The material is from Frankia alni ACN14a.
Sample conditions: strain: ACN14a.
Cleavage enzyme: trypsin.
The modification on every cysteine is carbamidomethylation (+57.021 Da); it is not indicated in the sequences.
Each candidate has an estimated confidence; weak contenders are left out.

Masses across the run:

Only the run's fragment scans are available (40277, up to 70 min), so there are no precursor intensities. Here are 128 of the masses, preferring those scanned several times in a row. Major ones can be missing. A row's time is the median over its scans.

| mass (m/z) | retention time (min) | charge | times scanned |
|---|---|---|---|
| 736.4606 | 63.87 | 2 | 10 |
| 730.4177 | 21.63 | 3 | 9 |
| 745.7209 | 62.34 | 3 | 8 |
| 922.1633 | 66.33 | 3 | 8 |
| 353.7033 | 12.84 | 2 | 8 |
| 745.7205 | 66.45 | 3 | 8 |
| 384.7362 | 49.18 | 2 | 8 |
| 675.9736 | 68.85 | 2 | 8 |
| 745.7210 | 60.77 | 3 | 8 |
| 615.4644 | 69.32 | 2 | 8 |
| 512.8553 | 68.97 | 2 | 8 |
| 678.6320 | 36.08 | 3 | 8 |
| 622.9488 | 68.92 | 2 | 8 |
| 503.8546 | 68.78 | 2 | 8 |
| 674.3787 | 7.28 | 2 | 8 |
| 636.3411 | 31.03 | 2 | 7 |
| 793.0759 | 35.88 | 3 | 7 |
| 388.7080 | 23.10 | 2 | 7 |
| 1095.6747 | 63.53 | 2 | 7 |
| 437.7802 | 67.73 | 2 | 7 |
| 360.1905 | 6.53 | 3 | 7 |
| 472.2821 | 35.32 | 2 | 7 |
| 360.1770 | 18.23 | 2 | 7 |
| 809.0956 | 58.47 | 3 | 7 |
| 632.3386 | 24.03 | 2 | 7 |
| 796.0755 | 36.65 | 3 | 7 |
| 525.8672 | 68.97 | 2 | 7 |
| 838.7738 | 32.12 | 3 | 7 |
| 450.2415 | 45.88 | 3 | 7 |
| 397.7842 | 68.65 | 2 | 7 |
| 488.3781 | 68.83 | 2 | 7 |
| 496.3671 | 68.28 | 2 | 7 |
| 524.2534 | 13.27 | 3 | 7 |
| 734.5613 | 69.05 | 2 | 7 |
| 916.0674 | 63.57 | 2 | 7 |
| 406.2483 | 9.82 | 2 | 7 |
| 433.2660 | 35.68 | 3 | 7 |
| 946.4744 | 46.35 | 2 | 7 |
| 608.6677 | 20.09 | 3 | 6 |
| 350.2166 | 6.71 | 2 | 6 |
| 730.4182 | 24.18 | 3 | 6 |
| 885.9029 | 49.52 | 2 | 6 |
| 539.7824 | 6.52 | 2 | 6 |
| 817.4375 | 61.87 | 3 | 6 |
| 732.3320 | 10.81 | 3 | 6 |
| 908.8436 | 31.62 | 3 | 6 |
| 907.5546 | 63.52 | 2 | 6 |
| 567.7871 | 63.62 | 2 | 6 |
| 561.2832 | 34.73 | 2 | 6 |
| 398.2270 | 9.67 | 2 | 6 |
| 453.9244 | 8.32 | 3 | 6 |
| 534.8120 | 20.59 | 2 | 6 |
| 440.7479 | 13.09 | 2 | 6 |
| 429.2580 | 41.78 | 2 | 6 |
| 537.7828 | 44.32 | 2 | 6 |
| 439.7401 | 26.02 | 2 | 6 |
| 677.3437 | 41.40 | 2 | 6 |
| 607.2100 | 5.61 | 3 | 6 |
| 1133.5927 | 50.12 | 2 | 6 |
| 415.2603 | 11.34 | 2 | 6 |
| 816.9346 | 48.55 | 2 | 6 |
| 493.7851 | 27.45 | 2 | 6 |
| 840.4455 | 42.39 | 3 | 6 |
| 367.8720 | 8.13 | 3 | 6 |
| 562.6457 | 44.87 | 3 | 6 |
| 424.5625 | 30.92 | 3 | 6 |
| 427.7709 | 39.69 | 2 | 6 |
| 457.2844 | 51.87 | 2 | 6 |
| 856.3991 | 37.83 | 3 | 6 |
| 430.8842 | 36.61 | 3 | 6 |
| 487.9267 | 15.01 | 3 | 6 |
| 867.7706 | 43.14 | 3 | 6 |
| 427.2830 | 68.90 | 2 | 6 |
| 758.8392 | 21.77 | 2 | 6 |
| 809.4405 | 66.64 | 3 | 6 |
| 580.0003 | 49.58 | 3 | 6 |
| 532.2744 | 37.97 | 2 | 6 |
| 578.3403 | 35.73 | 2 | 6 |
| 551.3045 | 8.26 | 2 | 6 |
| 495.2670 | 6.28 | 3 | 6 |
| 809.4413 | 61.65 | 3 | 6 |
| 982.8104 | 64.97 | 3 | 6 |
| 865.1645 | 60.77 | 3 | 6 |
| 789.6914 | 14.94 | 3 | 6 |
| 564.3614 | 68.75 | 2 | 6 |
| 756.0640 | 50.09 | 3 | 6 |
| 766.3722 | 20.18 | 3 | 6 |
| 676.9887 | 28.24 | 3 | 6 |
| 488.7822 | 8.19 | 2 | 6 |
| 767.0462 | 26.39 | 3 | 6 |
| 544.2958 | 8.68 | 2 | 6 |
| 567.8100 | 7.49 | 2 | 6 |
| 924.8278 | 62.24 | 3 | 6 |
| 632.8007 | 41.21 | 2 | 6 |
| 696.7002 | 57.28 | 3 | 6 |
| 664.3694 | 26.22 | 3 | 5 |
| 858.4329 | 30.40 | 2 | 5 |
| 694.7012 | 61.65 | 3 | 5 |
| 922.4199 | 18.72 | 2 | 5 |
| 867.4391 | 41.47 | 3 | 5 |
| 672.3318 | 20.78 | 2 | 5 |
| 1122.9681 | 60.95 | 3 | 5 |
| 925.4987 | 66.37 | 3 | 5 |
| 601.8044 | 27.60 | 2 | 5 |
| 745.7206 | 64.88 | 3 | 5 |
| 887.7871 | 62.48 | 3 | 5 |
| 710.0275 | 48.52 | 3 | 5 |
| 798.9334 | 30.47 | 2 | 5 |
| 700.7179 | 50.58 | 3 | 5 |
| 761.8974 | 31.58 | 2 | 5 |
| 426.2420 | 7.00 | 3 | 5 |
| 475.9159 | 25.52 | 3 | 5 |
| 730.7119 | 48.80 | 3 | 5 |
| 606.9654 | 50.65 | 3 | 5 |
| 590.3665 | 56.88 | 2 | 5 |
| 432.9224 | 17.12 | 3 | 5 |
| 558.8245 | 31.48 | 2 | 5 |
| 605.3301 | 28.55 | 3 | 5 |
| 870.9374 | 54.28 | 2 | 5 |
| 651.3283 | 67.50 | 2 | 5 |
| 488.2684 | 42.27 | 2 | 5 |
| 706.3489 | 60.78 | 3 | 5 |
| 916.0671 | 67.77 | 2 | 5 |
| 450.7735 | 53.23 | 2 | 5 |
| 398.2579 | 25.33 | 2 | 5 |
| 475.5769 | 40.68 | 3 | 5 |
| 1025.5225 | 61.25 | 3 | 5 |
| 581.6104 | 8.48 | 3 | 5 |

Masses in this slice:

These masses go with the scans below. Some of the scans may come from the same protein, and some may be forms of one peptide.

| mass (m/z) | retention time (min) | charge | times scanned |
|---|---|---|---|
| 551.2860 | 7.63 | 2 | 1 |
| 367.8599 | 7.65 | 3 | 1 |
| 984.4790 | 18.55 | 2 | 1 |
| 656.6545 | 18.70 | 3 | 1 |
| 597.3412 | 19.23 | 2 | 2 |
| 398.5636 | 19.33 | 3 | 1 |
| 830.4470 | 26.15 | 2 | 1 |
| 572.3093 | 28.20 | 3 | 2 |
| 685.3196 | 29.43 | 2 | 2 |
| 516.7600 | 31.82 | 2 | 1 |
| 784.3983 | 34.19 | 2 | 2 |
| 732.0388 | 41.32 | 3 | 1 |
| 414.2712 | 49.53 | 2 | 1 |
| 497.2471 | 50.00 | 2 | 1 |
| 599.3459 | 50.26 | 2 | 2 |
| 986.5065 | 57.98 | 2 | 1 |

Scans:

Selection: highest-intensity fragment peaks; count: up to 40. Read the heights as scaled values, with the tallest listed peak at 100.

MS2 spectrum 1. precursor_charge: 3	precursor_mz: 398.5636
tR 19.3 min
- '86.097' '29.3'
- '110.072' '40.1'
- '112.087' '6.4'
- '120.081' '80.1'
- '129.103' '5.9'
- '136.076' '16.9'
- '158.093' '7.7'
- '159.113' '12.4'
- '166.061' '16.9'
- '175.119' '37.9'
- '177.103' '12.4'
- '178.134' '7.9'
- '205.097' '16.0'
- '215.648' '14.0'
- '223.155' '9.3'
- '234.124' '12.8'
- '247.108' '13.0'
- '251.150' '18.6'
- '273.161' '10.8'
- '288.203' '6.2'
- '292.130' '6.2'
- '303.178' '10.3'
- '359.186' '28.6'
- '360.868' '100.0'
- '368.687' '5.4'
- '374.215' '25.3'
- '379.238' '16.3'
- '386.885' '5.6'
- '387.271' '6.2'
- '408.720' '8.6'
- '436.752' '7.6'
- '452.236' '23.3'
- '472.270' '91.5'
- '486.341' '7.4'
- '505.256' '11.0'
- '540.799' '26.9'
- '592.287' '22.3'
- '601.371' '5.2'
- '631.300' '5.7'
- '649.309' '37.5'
Plausible peptides: {"LHADRDVVLR": "99%"}
Protein: HTH-type transcriptional regulator (FRAAL6613, Q0RBF0)
Identified fragments: 360.868 y9 3+; 472.270 y8 2+; 110.072 immonium H; 175.119 y1; 86.097 immonium L/I; 540.799 y9 2+; 251.150 b2; 379.238 y6 2+; 223.155 a2; 158.093 y1-NH3; 436.752 y7 2+; 486.341 y4; 112.087 immonium R-NH3; 387.271 y3; 288.203 y2; 601.371 y5

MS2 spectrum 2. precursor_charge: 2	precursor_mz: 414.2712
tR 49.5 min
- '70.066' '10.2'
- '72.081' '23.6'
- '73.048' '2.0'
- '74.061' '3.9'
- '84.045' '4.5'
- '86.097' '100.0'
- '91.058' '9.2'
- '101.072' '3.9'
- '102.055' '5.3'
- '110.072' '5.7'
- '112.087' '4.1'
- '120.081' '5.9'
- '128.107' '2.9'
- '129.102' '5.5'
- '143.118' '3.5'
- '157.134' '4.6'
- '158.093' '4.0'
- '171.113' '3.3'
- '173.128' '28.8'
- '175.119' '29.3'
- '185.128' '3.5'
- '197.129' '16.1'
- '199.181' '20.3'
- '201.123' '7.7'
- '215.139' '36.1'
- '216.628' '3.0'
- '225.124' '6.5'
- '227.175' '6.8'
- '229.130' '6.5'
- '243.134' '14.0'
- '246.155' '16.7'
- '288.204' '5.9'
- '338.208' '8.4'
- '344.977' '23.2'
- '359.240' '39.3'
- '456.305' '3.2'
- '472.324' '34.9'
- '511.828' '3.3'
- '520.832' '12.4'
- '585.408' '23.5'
Plausible peptides: {"ELLLLAR": "99%"}
Protein: HTH-type transcriptional regulator (FRAAL6613, Q0RBF0)
Identified fragments: 86.097 immonium L/I; 359.240 y3; 215.139 a2; 472.324 y4; 175.119 y1; 585.408 y5; 199.181 int(LL-CO); 246.155 y2; 243.134 b2; 338.208 b3-H2O; 227.175 int(LL); 225.124 b2-H2O; 229.130 y2-NH3; 102.055 a1; 157.134 int(LA-CO); 84.045 immonium E-H2O; 112.087 immonium R-NH3; 158.093 y1-NH3; 185.128 int(LA)

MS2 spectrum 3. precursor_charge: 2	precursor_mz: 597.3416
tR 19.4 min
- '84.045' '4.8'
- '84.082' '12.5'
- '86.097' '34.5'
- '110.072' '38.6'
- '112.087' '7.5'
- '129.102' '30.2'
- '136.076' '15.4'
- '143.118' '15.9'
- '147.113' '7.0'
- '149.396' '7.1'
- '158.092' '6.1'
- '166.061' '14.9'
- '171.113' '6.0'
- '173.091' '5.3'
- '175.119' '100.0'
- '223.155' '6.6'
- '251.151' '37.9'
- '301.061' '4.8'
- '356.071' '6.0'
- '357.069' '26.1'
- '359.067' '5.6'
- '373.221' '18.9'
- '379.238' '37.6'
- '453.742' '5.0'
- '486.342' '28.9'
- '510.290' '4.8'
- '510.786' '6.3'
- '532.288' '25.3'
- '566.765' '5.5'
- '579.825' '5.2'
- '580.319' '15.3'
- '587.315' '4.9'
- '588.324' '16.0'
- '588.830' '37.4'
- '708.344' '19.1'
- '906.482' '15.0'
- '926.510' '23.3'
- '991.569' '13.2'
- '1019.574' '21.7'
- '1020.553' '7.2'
Same neutral mass as scan 1, in a different charge state and at about the same time. Recurring here: scan 1's b2, y1, y4 and y6 2+.
Plausible peptides: {"LHADRDVVLR": "95%"}
Protein: HTH-type transcriptional regulator (FRAAL6613, Q0RBF0)
Identified fragments: 175.119 y1; 110.072 immonium H; 251.151 b2; 379.238 y6 2+; 588.830 precursor-NH3 2+; 86.097 immonium L/I; 486.342 y4; 532.288 y9-NH3 2+; 926.510 y8-NH3; 1019.574 b9; 708.344 b6; 906.482 b8; 991.569 a9; 112.087 immonium R-NH3; 223.155 a2; 158.092 y1-NH3; 453.742 b8 2+; 510.290 b9 2+

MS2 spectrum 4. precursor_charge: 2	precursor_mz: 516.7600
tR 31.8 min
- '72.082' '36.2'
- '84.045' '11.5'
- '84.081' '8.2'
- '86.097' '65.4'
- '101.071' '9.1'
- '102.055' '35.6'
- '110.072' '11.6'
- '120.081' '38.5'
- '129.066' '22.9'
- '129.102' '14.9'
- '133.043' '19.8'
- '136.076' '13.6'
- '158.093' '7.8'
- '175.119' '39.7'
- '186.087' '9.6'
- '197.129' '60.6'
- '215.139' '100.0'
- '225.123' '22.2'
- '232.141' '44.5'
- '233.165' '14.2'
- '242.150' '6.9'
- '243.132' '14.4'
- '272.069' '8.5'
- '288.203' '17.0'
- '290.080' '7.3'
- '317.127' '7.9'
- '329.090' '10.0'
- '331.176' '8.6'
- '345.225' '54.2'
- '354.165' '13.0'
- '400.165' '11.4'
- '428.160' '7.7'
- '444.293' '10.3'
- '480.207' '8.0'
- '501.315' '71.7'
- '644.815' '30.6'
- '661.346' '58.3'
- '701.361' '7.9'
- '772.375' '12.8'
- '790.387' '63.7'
Plausible peptides: {"EIECGVLGR": "99%"}
Protein: D-alanine--D-alanine ligase (ddlA, Q0RDM2)
Identified fragments: 215.139 a2; 501.315 y5; 86.097 immonium L/I; 790.387 y7; 661.346 y6; 345.225 y3; 232.141 y2; 175.119 y1; 72.082 immonium V; 102.055 a1; 225.123 b2-H2O; 133.043 immonium C(cam); 243.132 b2; 354.165 b3-H2O; 772.375 y7-H2O; 84.045 immonium E-H2O; 444.293 y4; 331.176 y6 2+; 272.069 int(EC-H2O); 317.127 int(CGV); 158.093 y1-NH3; 290.080 int(EC)

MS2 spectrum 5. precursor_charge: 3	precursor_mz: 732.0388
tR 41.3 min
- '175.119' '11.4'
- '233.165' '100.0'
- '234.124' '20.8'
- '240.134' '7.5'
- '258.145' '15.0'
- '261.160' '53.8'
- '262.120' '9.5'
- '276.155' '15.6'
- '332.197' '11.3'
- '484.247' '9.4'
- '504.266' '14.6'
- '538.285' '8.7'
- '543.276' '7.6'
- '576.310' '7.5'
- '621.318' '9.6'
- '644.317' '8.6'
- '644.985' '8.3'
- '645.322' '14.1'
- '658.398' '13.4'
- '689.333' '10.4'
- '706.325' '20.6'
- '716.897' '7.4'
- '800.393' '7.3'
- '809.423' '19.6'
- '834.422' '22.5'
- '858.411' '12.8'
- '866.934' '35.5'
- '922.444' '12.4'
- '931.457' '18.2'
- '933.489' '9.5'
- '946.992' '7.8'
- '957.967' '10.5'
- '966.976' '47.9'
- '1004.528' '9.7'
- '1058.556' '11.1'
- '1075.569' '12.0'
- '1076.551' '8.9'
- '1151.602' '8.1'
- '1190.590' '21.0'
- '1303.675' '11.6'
Plausible peptides: no peptide assigned
A peptide near this m/z would explain some peaks: FLAENGEKIDAAVKSDVEEK [z=3] - 261.160 b2; 276.155 y2; 332.197 b3; 504.266 y4; 706.325 y6; 834.422 y7; 933.489 y8; 1004.528 y9; 1075.569 y10; 1190.590 y11; 1303.675 y12

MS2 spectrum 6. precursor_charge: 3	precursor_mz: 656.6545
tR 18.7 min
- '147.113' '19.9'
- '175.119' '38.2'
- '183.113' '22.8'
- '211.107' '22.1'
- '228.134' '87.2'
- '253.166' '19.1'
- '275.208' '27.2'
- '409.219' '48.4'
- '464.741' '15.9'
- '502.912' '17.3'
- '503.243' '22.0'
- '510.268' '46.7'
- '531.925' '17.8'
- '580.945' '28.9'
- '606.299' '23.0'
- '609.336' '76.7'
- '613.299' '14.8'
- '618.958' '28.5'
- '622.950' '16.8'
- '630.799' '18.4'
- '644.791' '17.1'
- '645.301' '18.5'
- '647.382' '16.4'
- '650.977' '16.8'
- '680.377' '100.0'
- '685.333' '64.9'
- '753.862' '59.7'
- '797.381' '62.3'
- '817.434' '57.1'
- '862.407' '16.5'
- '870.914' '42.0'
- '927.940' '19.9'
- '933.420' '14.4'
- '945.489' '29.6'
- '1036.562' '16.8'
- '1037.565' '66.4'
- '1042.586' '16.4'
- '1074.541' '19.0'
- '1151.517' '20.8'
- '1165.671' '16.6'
Plausible peptides: {"LNFSHGTHEQHAVTYAR": "99%"}
Protein: Pyruvate kinase (pykA, Q0RH54)
Identified fragments: 680.377 y6; 228.134 b2; 609.336 y5; 685.333 y12 2+; 797.381 y14 2+; 753.862 y13 2+; 817.434 y7; 409.219 y3; 510.268 y4; 870.914 y15 2+; 175.119 y1; 945.489 y8; 580.945 y15 3+; 618.958 y16 3+; 606.299 y10 2+; 211.107 b2-NH3; 1151.517 b10; 927.940 y16 2+; 1074.541 y9; 531.925 y14 3+; 644.791 b11 2+; 650.977 precursor-NH3 3+; 862.407 y15-NH3 2+; 464.741 y8-NH3 2+

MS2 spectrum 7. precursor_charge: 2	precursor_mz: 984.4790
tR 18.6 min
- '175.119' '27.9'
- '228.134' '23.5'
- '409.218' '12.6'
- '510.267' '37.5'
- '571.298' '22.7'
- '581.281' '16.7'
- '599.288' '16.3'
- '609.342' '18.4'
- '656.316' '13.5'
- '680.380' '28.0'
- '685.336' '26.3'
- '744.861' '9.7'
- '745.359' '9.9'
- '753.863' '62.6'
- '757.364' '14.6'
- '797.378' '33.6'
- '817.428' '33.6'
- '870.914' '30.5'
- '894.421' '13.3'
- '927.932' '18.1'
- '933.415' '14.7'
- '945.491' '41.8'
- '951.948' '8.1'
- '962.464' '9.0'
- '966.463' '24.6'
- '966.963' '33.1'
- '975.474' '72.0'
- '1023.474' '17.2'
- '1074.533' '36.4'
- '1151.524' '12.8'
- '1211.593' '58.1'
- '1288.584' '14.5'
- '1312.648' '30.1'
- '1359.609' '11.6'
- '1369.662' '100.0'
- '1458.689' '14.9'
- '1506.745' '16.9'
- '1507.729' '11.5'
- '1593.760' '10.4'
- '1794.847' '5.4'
The same neutral mass as scan 6, at another charge and at about the same time. Recurring here: scan 6's y7, y8, y9, y12 2+, y13 2+, y14 2+, y15 2+ and y16 2+.
Plausible peptides: {"LNFSHGTHEQHAVTYAR": "99%"}
Protein: Pyruvate kinase (pykA, Q0RH54)
Identified fragments: 1369.662 y12; 975.474 precursor-H2O 2+; 753.863 y13 2+; 1211.593 y10; 945.491 y8; 510.267 y4; 1074.533 y9; 817.428 y7; 797.378 y14 2+; 870.914 y15 2+; 1312.648 y11; 680.380 y6; 175.119 y1; 685.336 y12 2+; 228.134 b2; 571.298 a5; 609.342 y5; 927.932 y16 2+; 1023.474 b9; 581.281 b5-H2O; 599.288 b5; 1458.689 b13; 757.364 b7; 1288.584 b11; 656.316 b6; 894.421 b8; 1151.524 b10; 409.218 y3; 1359.609 b12; 1593.760 y14; 745.359 y13-H2O 2+ iso1; 744.861 y13-H2O 2+

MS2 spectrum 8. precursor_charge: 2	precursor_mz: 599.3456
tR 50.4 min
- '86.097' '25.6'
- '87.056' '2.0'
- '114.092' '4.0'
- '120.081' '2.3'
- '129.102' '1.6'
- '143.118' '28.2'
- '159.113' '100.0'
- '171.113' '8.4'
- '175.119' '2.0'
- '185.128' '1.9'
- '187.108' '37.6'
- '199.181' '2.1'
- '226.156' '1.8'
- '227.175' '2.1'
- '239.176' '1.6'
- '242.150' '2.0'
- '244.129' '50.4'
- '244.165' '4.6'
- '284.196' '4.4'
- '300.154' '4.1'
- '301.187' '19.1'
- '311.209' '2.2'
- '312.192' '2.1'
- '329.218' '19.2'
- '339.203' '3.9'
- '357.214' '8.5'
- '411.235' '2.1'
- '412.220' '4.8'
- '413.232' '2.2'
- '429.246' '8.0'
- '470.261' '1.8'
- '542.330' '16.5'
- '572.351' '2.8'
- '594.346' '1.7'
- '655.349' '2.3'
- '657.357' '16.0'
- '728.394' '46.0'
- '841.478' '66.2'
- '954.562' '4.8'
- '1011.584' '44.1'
Plausible peptides: {"SVGILADLQGPK": "99%"}
Protein: Pyruvate kinase (pykA, Q0RH54)
Identified fragments: 159.113 a2; 841.478 y8; 244.129 b3; 728.394 y7; 1011.584 y10; 187.108 b2; 143.118 int(GI-CO); 86.097 immonium L/I; 329.218 a4; 301.187 y3; 542.330 y5; 657.357 y6; 357.214 b4; 171.113 int(GI); 429.246 y4; 412.220 y4-NH3; 954.562 y9; 244.165 y2; 284.196 int(GIL); 300.154 int(LAD); 339.203 b4-H2O; 199.181 int(IL-CO); 227.175 int(IL); 411.235 y4-H2O; 242.150 int(LQ); 185.128 int(LA); 226.156 y2-H2O; 129.102 y1-H2O

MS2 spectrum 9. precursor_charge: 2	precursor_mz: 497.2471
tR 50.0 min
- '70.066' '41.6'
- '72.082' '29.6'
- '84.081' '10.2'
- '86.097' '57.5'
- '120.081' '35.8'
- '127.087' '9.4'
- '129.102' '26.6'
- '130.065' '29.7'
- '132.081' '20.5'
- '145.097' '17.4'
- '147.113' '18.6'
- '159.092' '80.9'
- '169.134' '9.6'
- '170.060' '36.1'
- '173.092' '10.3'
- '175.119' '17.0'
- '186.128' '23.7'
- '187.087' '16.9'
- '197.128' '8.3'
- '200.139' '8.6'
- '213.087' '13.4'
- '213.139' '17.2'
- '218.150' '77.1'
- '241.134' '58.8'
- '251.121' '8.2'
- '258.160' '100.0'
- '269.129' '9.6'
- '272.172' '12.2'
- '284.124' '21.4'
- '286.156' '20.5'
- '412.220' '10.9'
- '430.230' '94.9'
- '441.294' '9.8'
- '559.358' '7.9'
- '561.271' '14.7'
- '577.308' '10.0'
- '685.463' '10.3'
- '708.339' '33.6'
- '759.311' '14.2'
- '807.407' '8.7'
Plausible peptides: {"WVFMPDAK": "99%"}
Protein: D-alanine--D-alanine ligase (ddlA, Q0RDM2)
Identified fragments: 258.160 a2; 430.230 y4; 159.092 immonium W; 218.150 y2; 70.066 immonium P; 120.081 immonium F; 708.339 y6; 72.082 immonium V; 129.102 y1-H2O; 284.124 int(PDA); 286.156 b2; 147.113 y1; 561.271 y5; 213.087 int(PD); 412.220 y4-H2O; 84.081 immonium K-NH3; 807.407 y7; 200.139 y2-H2O

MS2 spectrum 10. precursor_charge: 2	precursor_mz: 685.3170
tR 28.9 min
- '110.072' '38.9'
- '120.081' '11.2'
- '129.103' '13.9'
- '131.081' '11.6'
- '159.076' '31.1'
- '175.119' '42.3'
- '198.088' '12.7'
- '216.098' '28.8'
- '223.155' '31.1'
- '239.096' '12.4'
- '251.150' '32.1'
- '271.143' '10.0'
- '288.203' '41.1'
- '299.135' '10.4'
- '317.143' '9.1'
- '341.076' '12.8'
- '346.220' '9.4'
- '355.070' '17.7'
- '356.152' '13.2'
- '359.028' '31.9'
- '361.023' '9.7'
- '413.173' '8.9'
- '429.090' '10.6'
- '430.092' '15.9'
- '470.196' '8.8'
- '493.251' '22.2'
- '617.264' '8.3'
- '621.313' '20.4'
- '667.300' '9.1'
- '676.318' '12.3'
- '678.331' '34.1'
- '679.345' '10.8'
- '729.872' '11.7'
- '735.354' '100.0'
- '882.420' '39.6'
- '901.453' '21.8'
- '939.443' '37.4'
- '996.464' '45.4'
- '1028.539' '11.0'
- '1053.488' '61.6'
Plausible peptides: {"TGGTGGGFGGGAGGGFR": "99%"}
Protein: Uncharacterized protein (FRAAL6465, Q0RBU2)
Identified fragments: 735.354 y9; 1053.488 y13; 996.464 y12; 175.119 y1; 882.420 y10; 939.443 y11; 678.331 y8; 159.076 b2; 216.098 b3; 493.251 y5; 621.313 y7; 356.152 b5-H2O; 198.088 b3-H2O; 131.081 a2; 120.081 immonium F; 299.135 b4-H2O; 317.143 b4; 413.173 b6-H2O; 470.196 b7-H2O; 617.264 b8-H2O

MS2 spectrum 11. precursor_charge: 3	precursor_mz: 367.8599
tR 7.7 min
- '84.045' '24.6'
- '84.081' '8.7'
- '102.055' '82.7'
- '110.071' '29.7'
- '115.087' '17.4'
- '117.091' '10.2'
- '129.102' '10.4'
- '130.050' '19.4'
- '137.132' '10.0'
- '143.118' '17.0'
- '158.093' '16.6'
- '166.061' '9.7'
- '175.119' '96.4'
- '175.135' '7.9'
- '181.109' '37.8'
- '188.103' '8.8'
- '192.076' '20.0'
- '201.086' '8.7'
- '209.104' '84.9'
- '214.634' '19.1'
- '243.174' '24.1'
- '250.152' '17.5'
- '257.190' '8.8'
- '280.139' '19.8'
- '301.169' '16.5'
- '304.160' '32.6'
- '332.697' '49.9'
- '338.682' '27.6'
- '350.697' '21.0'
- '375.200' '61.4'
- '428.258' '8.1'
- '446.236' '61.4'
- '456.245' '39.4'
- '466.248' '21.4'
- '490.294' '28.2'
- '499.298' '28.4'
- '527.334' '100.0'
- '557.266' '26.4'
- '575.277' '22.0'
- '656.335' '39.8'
Plausible peptides: {"VREAAEAAER": "99%"}
Protein: Pyruvate kinase (pykA, Q0RH54)
Identified fragments: 175.119 y1; 102.055 immonium E; 375.200 y3; 446.236 y4; 656.335 b6; 304.160 y2; 557.266 y5-H2O; 84.045 immonium E-H2O; 575.277 y5; 158.093 y1-NH3; 188.103 y3 2+

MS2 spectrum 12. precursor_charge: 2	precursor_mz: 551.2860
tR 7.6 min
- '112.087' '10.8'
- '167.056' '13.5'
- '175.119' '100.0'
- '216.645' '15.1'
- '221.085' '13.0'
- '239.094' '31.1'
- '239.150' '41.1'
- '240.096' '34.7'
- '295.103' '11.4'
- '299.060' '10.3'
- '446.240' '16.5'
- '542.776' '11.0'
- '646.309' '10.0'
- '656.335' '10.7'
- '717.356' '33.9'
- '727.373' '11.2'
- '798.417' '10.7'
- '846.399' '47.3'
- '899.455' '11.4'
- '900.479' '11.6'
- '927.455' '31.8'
The same neutral mass as scan 11, at another charge and at about the same time. Shared peaks include that scan's b6, y1 and y4.
Plausible peptides: {"VREAAEAAER": "99%"}
Protein: Pyruvate kinase (pykA, Q0RH54)
Identified fragments: 175.119 y1; 846.399 y8; 239.150 b2-NH3; 717.356 y7; 927.455 b9; 446.240 y4; 899.455 a9; 727.373 b7; 542.776 precursor-NH3 2+; 112.087 immonium R-NH3; 798.417 b8; 656.335 b6; 646.309 y6

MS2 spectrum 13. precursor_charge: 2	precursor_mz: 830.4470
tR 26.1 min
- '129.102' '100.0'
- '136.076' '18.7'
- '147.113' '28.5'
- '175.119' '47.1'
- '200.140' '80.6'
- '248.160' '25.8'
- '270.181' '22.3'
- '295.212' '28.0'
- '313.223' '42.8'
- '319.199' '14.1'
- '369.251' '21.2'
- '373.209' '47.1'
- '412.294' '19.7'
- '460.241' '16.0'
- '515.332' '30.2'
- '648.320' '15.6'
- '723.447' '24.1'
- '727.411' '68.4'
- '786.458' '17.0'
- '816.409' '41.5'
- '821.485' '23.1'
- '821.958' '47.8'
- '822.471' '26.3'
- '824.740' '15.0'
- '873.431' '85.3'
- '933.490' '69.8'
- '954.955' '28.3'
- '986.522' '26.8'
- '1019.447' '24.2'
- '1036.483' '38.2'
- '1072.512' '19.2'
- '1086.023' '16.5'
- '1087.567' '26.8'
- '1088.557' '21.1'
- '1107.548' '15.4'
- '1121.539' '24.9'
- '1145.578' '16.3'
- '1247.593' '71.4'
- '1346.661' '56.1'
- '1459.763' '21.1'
Plausible peptides: {"AKIVCTLGPATSSPEK isolated at M+1": "99%"}
Protein: Pyruvate kinase (pykA, Q0RH54)
Identified fragments: 129.102 y1-H2O; 873.431 y9; 200.140 b2; 1247.593 y12; 1346.661 y13; 373.209 y3; 313.223 b3; 816.409 y8; 147.113 y1; 295.212 b3-H2O; 986.522 y10; 1087.567 y11; 1459.763 y14; 412.294 b4; 786.458 b7; 460.241 y4; 648.320 y6

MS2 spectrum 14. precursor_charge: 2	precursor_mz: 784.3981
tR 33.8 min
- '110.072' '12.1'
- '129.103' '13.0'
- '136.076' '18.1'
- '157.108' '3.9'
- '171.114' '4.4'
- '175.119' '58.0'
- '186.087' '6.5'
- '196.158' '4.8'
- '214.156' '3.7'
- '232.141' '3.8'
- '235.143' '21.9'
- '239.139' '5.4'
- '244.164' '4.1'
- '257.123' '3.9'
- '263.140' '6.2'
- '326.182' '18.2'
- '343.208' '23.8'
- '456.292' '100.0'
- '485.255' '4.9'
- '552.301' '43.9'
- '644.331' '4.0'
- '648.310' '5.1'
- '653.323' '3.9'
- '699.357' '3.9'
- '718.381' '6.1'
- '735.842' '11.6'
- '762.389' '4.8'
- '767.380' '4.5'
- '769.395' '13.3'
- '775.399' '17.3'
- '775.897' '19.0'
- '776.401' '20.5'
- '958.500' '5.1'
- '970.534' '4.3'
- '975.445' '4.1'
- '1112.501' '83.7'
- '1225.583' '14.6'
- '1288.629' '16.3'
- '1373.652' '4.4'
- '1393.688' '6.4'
Plausible peptides: {"YVSDQTRFDIPAR": "99%"}
Protein: D-alanine--D-alanine ligase (ddlA, Q0RDM2)
Identified fragments: 456.292 y4; 1112.501 b9; 175.119 y1; 552.301 y9 2+; 343.208 y3; 235.143 a2; 776.401 precursor-H2O 2+ iso2; 775.897 precursor-H2O 2+ iso1; 326.182 y3-NH3; 136.076 immonium Y; 775.399 precursor-H2O 2+; 1288.629 y11-NH3; 1225.583 b10; 1393.688 b12; 263.140 b2; 718.381 y6; 958.500 y8-NH3; 644.331 y11-H2O 2+; 157.108 y1-H2O; 653.323 y11 2+

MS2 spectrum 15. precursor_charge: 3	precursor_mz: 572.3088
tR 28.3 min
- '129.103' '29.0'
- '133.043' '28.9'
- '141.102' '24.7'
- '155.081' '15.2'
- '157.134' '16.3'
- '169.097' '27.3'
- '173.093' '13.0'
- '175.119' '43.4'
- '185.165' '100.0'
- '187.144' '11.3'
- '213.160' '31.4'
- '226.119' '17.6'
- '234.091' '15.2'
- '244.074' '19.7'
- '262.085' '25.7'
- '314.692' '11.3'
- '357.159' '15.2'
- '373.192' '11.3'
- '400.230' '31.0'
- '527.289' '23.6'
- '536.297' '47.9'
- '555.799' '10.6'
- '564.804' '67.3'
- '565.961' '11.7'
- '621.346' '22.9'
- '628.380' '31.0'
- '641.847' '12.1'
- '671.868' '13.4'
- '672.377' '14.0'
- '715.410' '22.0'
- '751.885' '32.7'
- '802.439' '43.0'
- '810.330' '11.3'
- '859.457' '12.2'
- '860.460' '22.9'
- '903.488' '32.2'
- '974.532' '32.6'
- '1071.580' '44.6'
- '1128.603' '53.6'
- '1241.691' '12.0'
Plausible peptides: {"IVCTLGPATSSPEKVR": "99%"}
Protein: Pyruvate kinase (pykA, Q0RH54)
Identified fragments: 185.165 a2; 564.804 y11 2+; 1128.603 y11; 536.297 y10 2+; 1071.580 y10; 175.119 y1; 802.439 y7; 751.885 y14 2+; 974.532 y9; 903.488 y8; 213.160 b2; 628.380 y5; 133.043 immonium C(cam); 169.097 int(PA); 262.085 int(CT); 141.102 int(PA-CO); 527.289 y10-H2O 2+; 621.346 y12 2+; 715.410 y6; 244.074 int(CT-H2O); 226.119 int(GPA); 234.091 int(CT-CO); 155.081 int(GP); 671.868 y13 2+; 173.093 int(AT); 1241.691 y12; 373.192 b3; 314.692 y5 2+; 555.799 y11-H2O 2+

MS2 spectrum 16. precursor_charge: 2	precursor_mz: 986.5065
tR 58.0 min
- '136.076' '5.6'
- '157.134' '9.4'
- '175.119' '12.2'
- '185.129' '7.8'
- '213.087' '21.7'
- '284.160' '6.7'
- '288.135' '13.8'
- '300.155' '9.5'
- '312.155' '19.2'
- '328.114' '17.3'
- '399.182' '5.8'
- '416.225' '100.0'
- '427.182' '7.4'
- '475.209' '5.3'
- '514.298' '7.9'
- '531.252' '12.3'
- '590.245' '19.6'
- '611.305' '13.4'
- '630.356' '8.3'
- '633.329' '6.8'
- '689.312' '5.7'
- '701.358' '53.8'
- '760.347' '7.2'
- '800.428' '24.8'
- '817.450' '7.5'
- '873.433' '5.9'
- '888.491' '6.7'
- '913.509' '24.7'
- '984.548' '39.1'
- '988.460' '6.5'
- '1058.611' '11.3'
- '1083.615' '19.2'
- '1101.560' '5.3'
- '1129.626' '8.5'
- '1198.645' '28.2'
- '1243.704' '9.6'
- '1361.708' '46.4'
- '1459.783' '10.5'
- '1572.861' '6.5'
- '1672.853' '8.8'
Plausible peptides: {"ALDPDVYDVALVGIDPSGR": "99%"}
Protein: D-alanine--D-alanine ligase (ddlA, Q0RDM2)
Identified fragments: 416.225 y4; 701.358 y7; 1361.708 y13; 984.548 y10; 1198.645 y12; 800.428 y8; 913.509 y9; 213.087 int(DP); 590.245 int(PDVYD); 312.155 int(PDV); 1083.615 y11; 328.114 int(DPD); 611.305 b6; 531.252 y5; 175.119 y1; 300.155 b3; 157.134 a2; 1672.853 y16; 185.129 b2; 427.182 int(DPDV); 988.460 b9; 689.312 int(PDVYDV); 136.076 immonium Y
Another precursor seems to contribute: TWILSEGQTITILQVDR [z=2] - 288.135 b2; 514.298 b4; 630.356 y5; 1243.704 y11; 1459.783 y13; 1572.861 y14

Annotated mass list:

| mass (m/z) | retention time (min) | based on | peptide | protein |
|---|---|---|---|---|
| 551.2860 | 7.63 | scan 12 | VREAAEAAER | pykA |
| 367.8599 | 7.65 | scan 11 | VREAAEAAER | pykA |
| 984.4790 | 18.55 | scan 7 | LNFSHGTHEQHAVTYAR | pykA |
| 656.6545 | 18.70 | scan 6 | LNFSHGTHEQHAVTYAR | pykA |
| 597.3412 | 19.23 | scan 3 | LHADRDVVLR | HTH-type transcriptional regulator (Q0RBF0) |
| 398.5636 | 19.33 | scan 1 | LHADRDVVLR | HTH-type transcriptional regulator (Q0RBF0) |
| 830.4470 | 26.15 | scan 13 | AKIVCTLGPATSSPEK isolated at M+1 | pykA |
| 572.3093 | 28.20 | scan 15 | IVCTLGPATSSPEKVR | pykA |
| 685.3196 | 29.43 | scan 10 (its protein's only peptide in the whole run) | TGGTGGGFGGGAGGGFR | Uncharacterized protein (Q0RBU2) (rests on one peptide) |
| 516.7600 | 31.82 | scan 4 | EIECGVLGR | ddlA |
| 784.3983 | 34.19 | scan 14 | YVSDQTRFDIPAR | ddlA |
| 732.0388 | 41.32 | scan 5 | unlabelled | - |
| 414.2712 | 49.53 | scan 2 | ELLLLAR | HTH-type transcriptional regulator (Q0RBF0) |
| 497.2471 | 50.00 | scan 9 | WVFMPDAK | ddlA |
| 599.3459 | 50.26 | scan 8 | SVGILADLQGPK | pykA |
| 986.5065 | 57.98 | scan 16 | ALDPDVYDVALVGIDPSGR | ddlA |

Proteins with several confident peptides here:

- Scans 1, 2 and 3: 2 peptides of HTH-type transcriptional regulator (FRAAL6613, Q0RBF0). These scans cover residues 20-26 and 112-121 of its 166 residues.
- Scans 4, 9, 14 and 16: 4 peptides of D-alanine--D-alanine ligase (ddlA, Q0RDM2). These scans cover residues 34-60, 233-241 and 270-282 of its 367 residues.
- Scans 6, 7, 8, 11, 12, 13 and 15: 5 peptides of Pyruvate kinase (pykA, Q0RH54). These scans cover residues 7-24 and 36-74 of its 473 residues.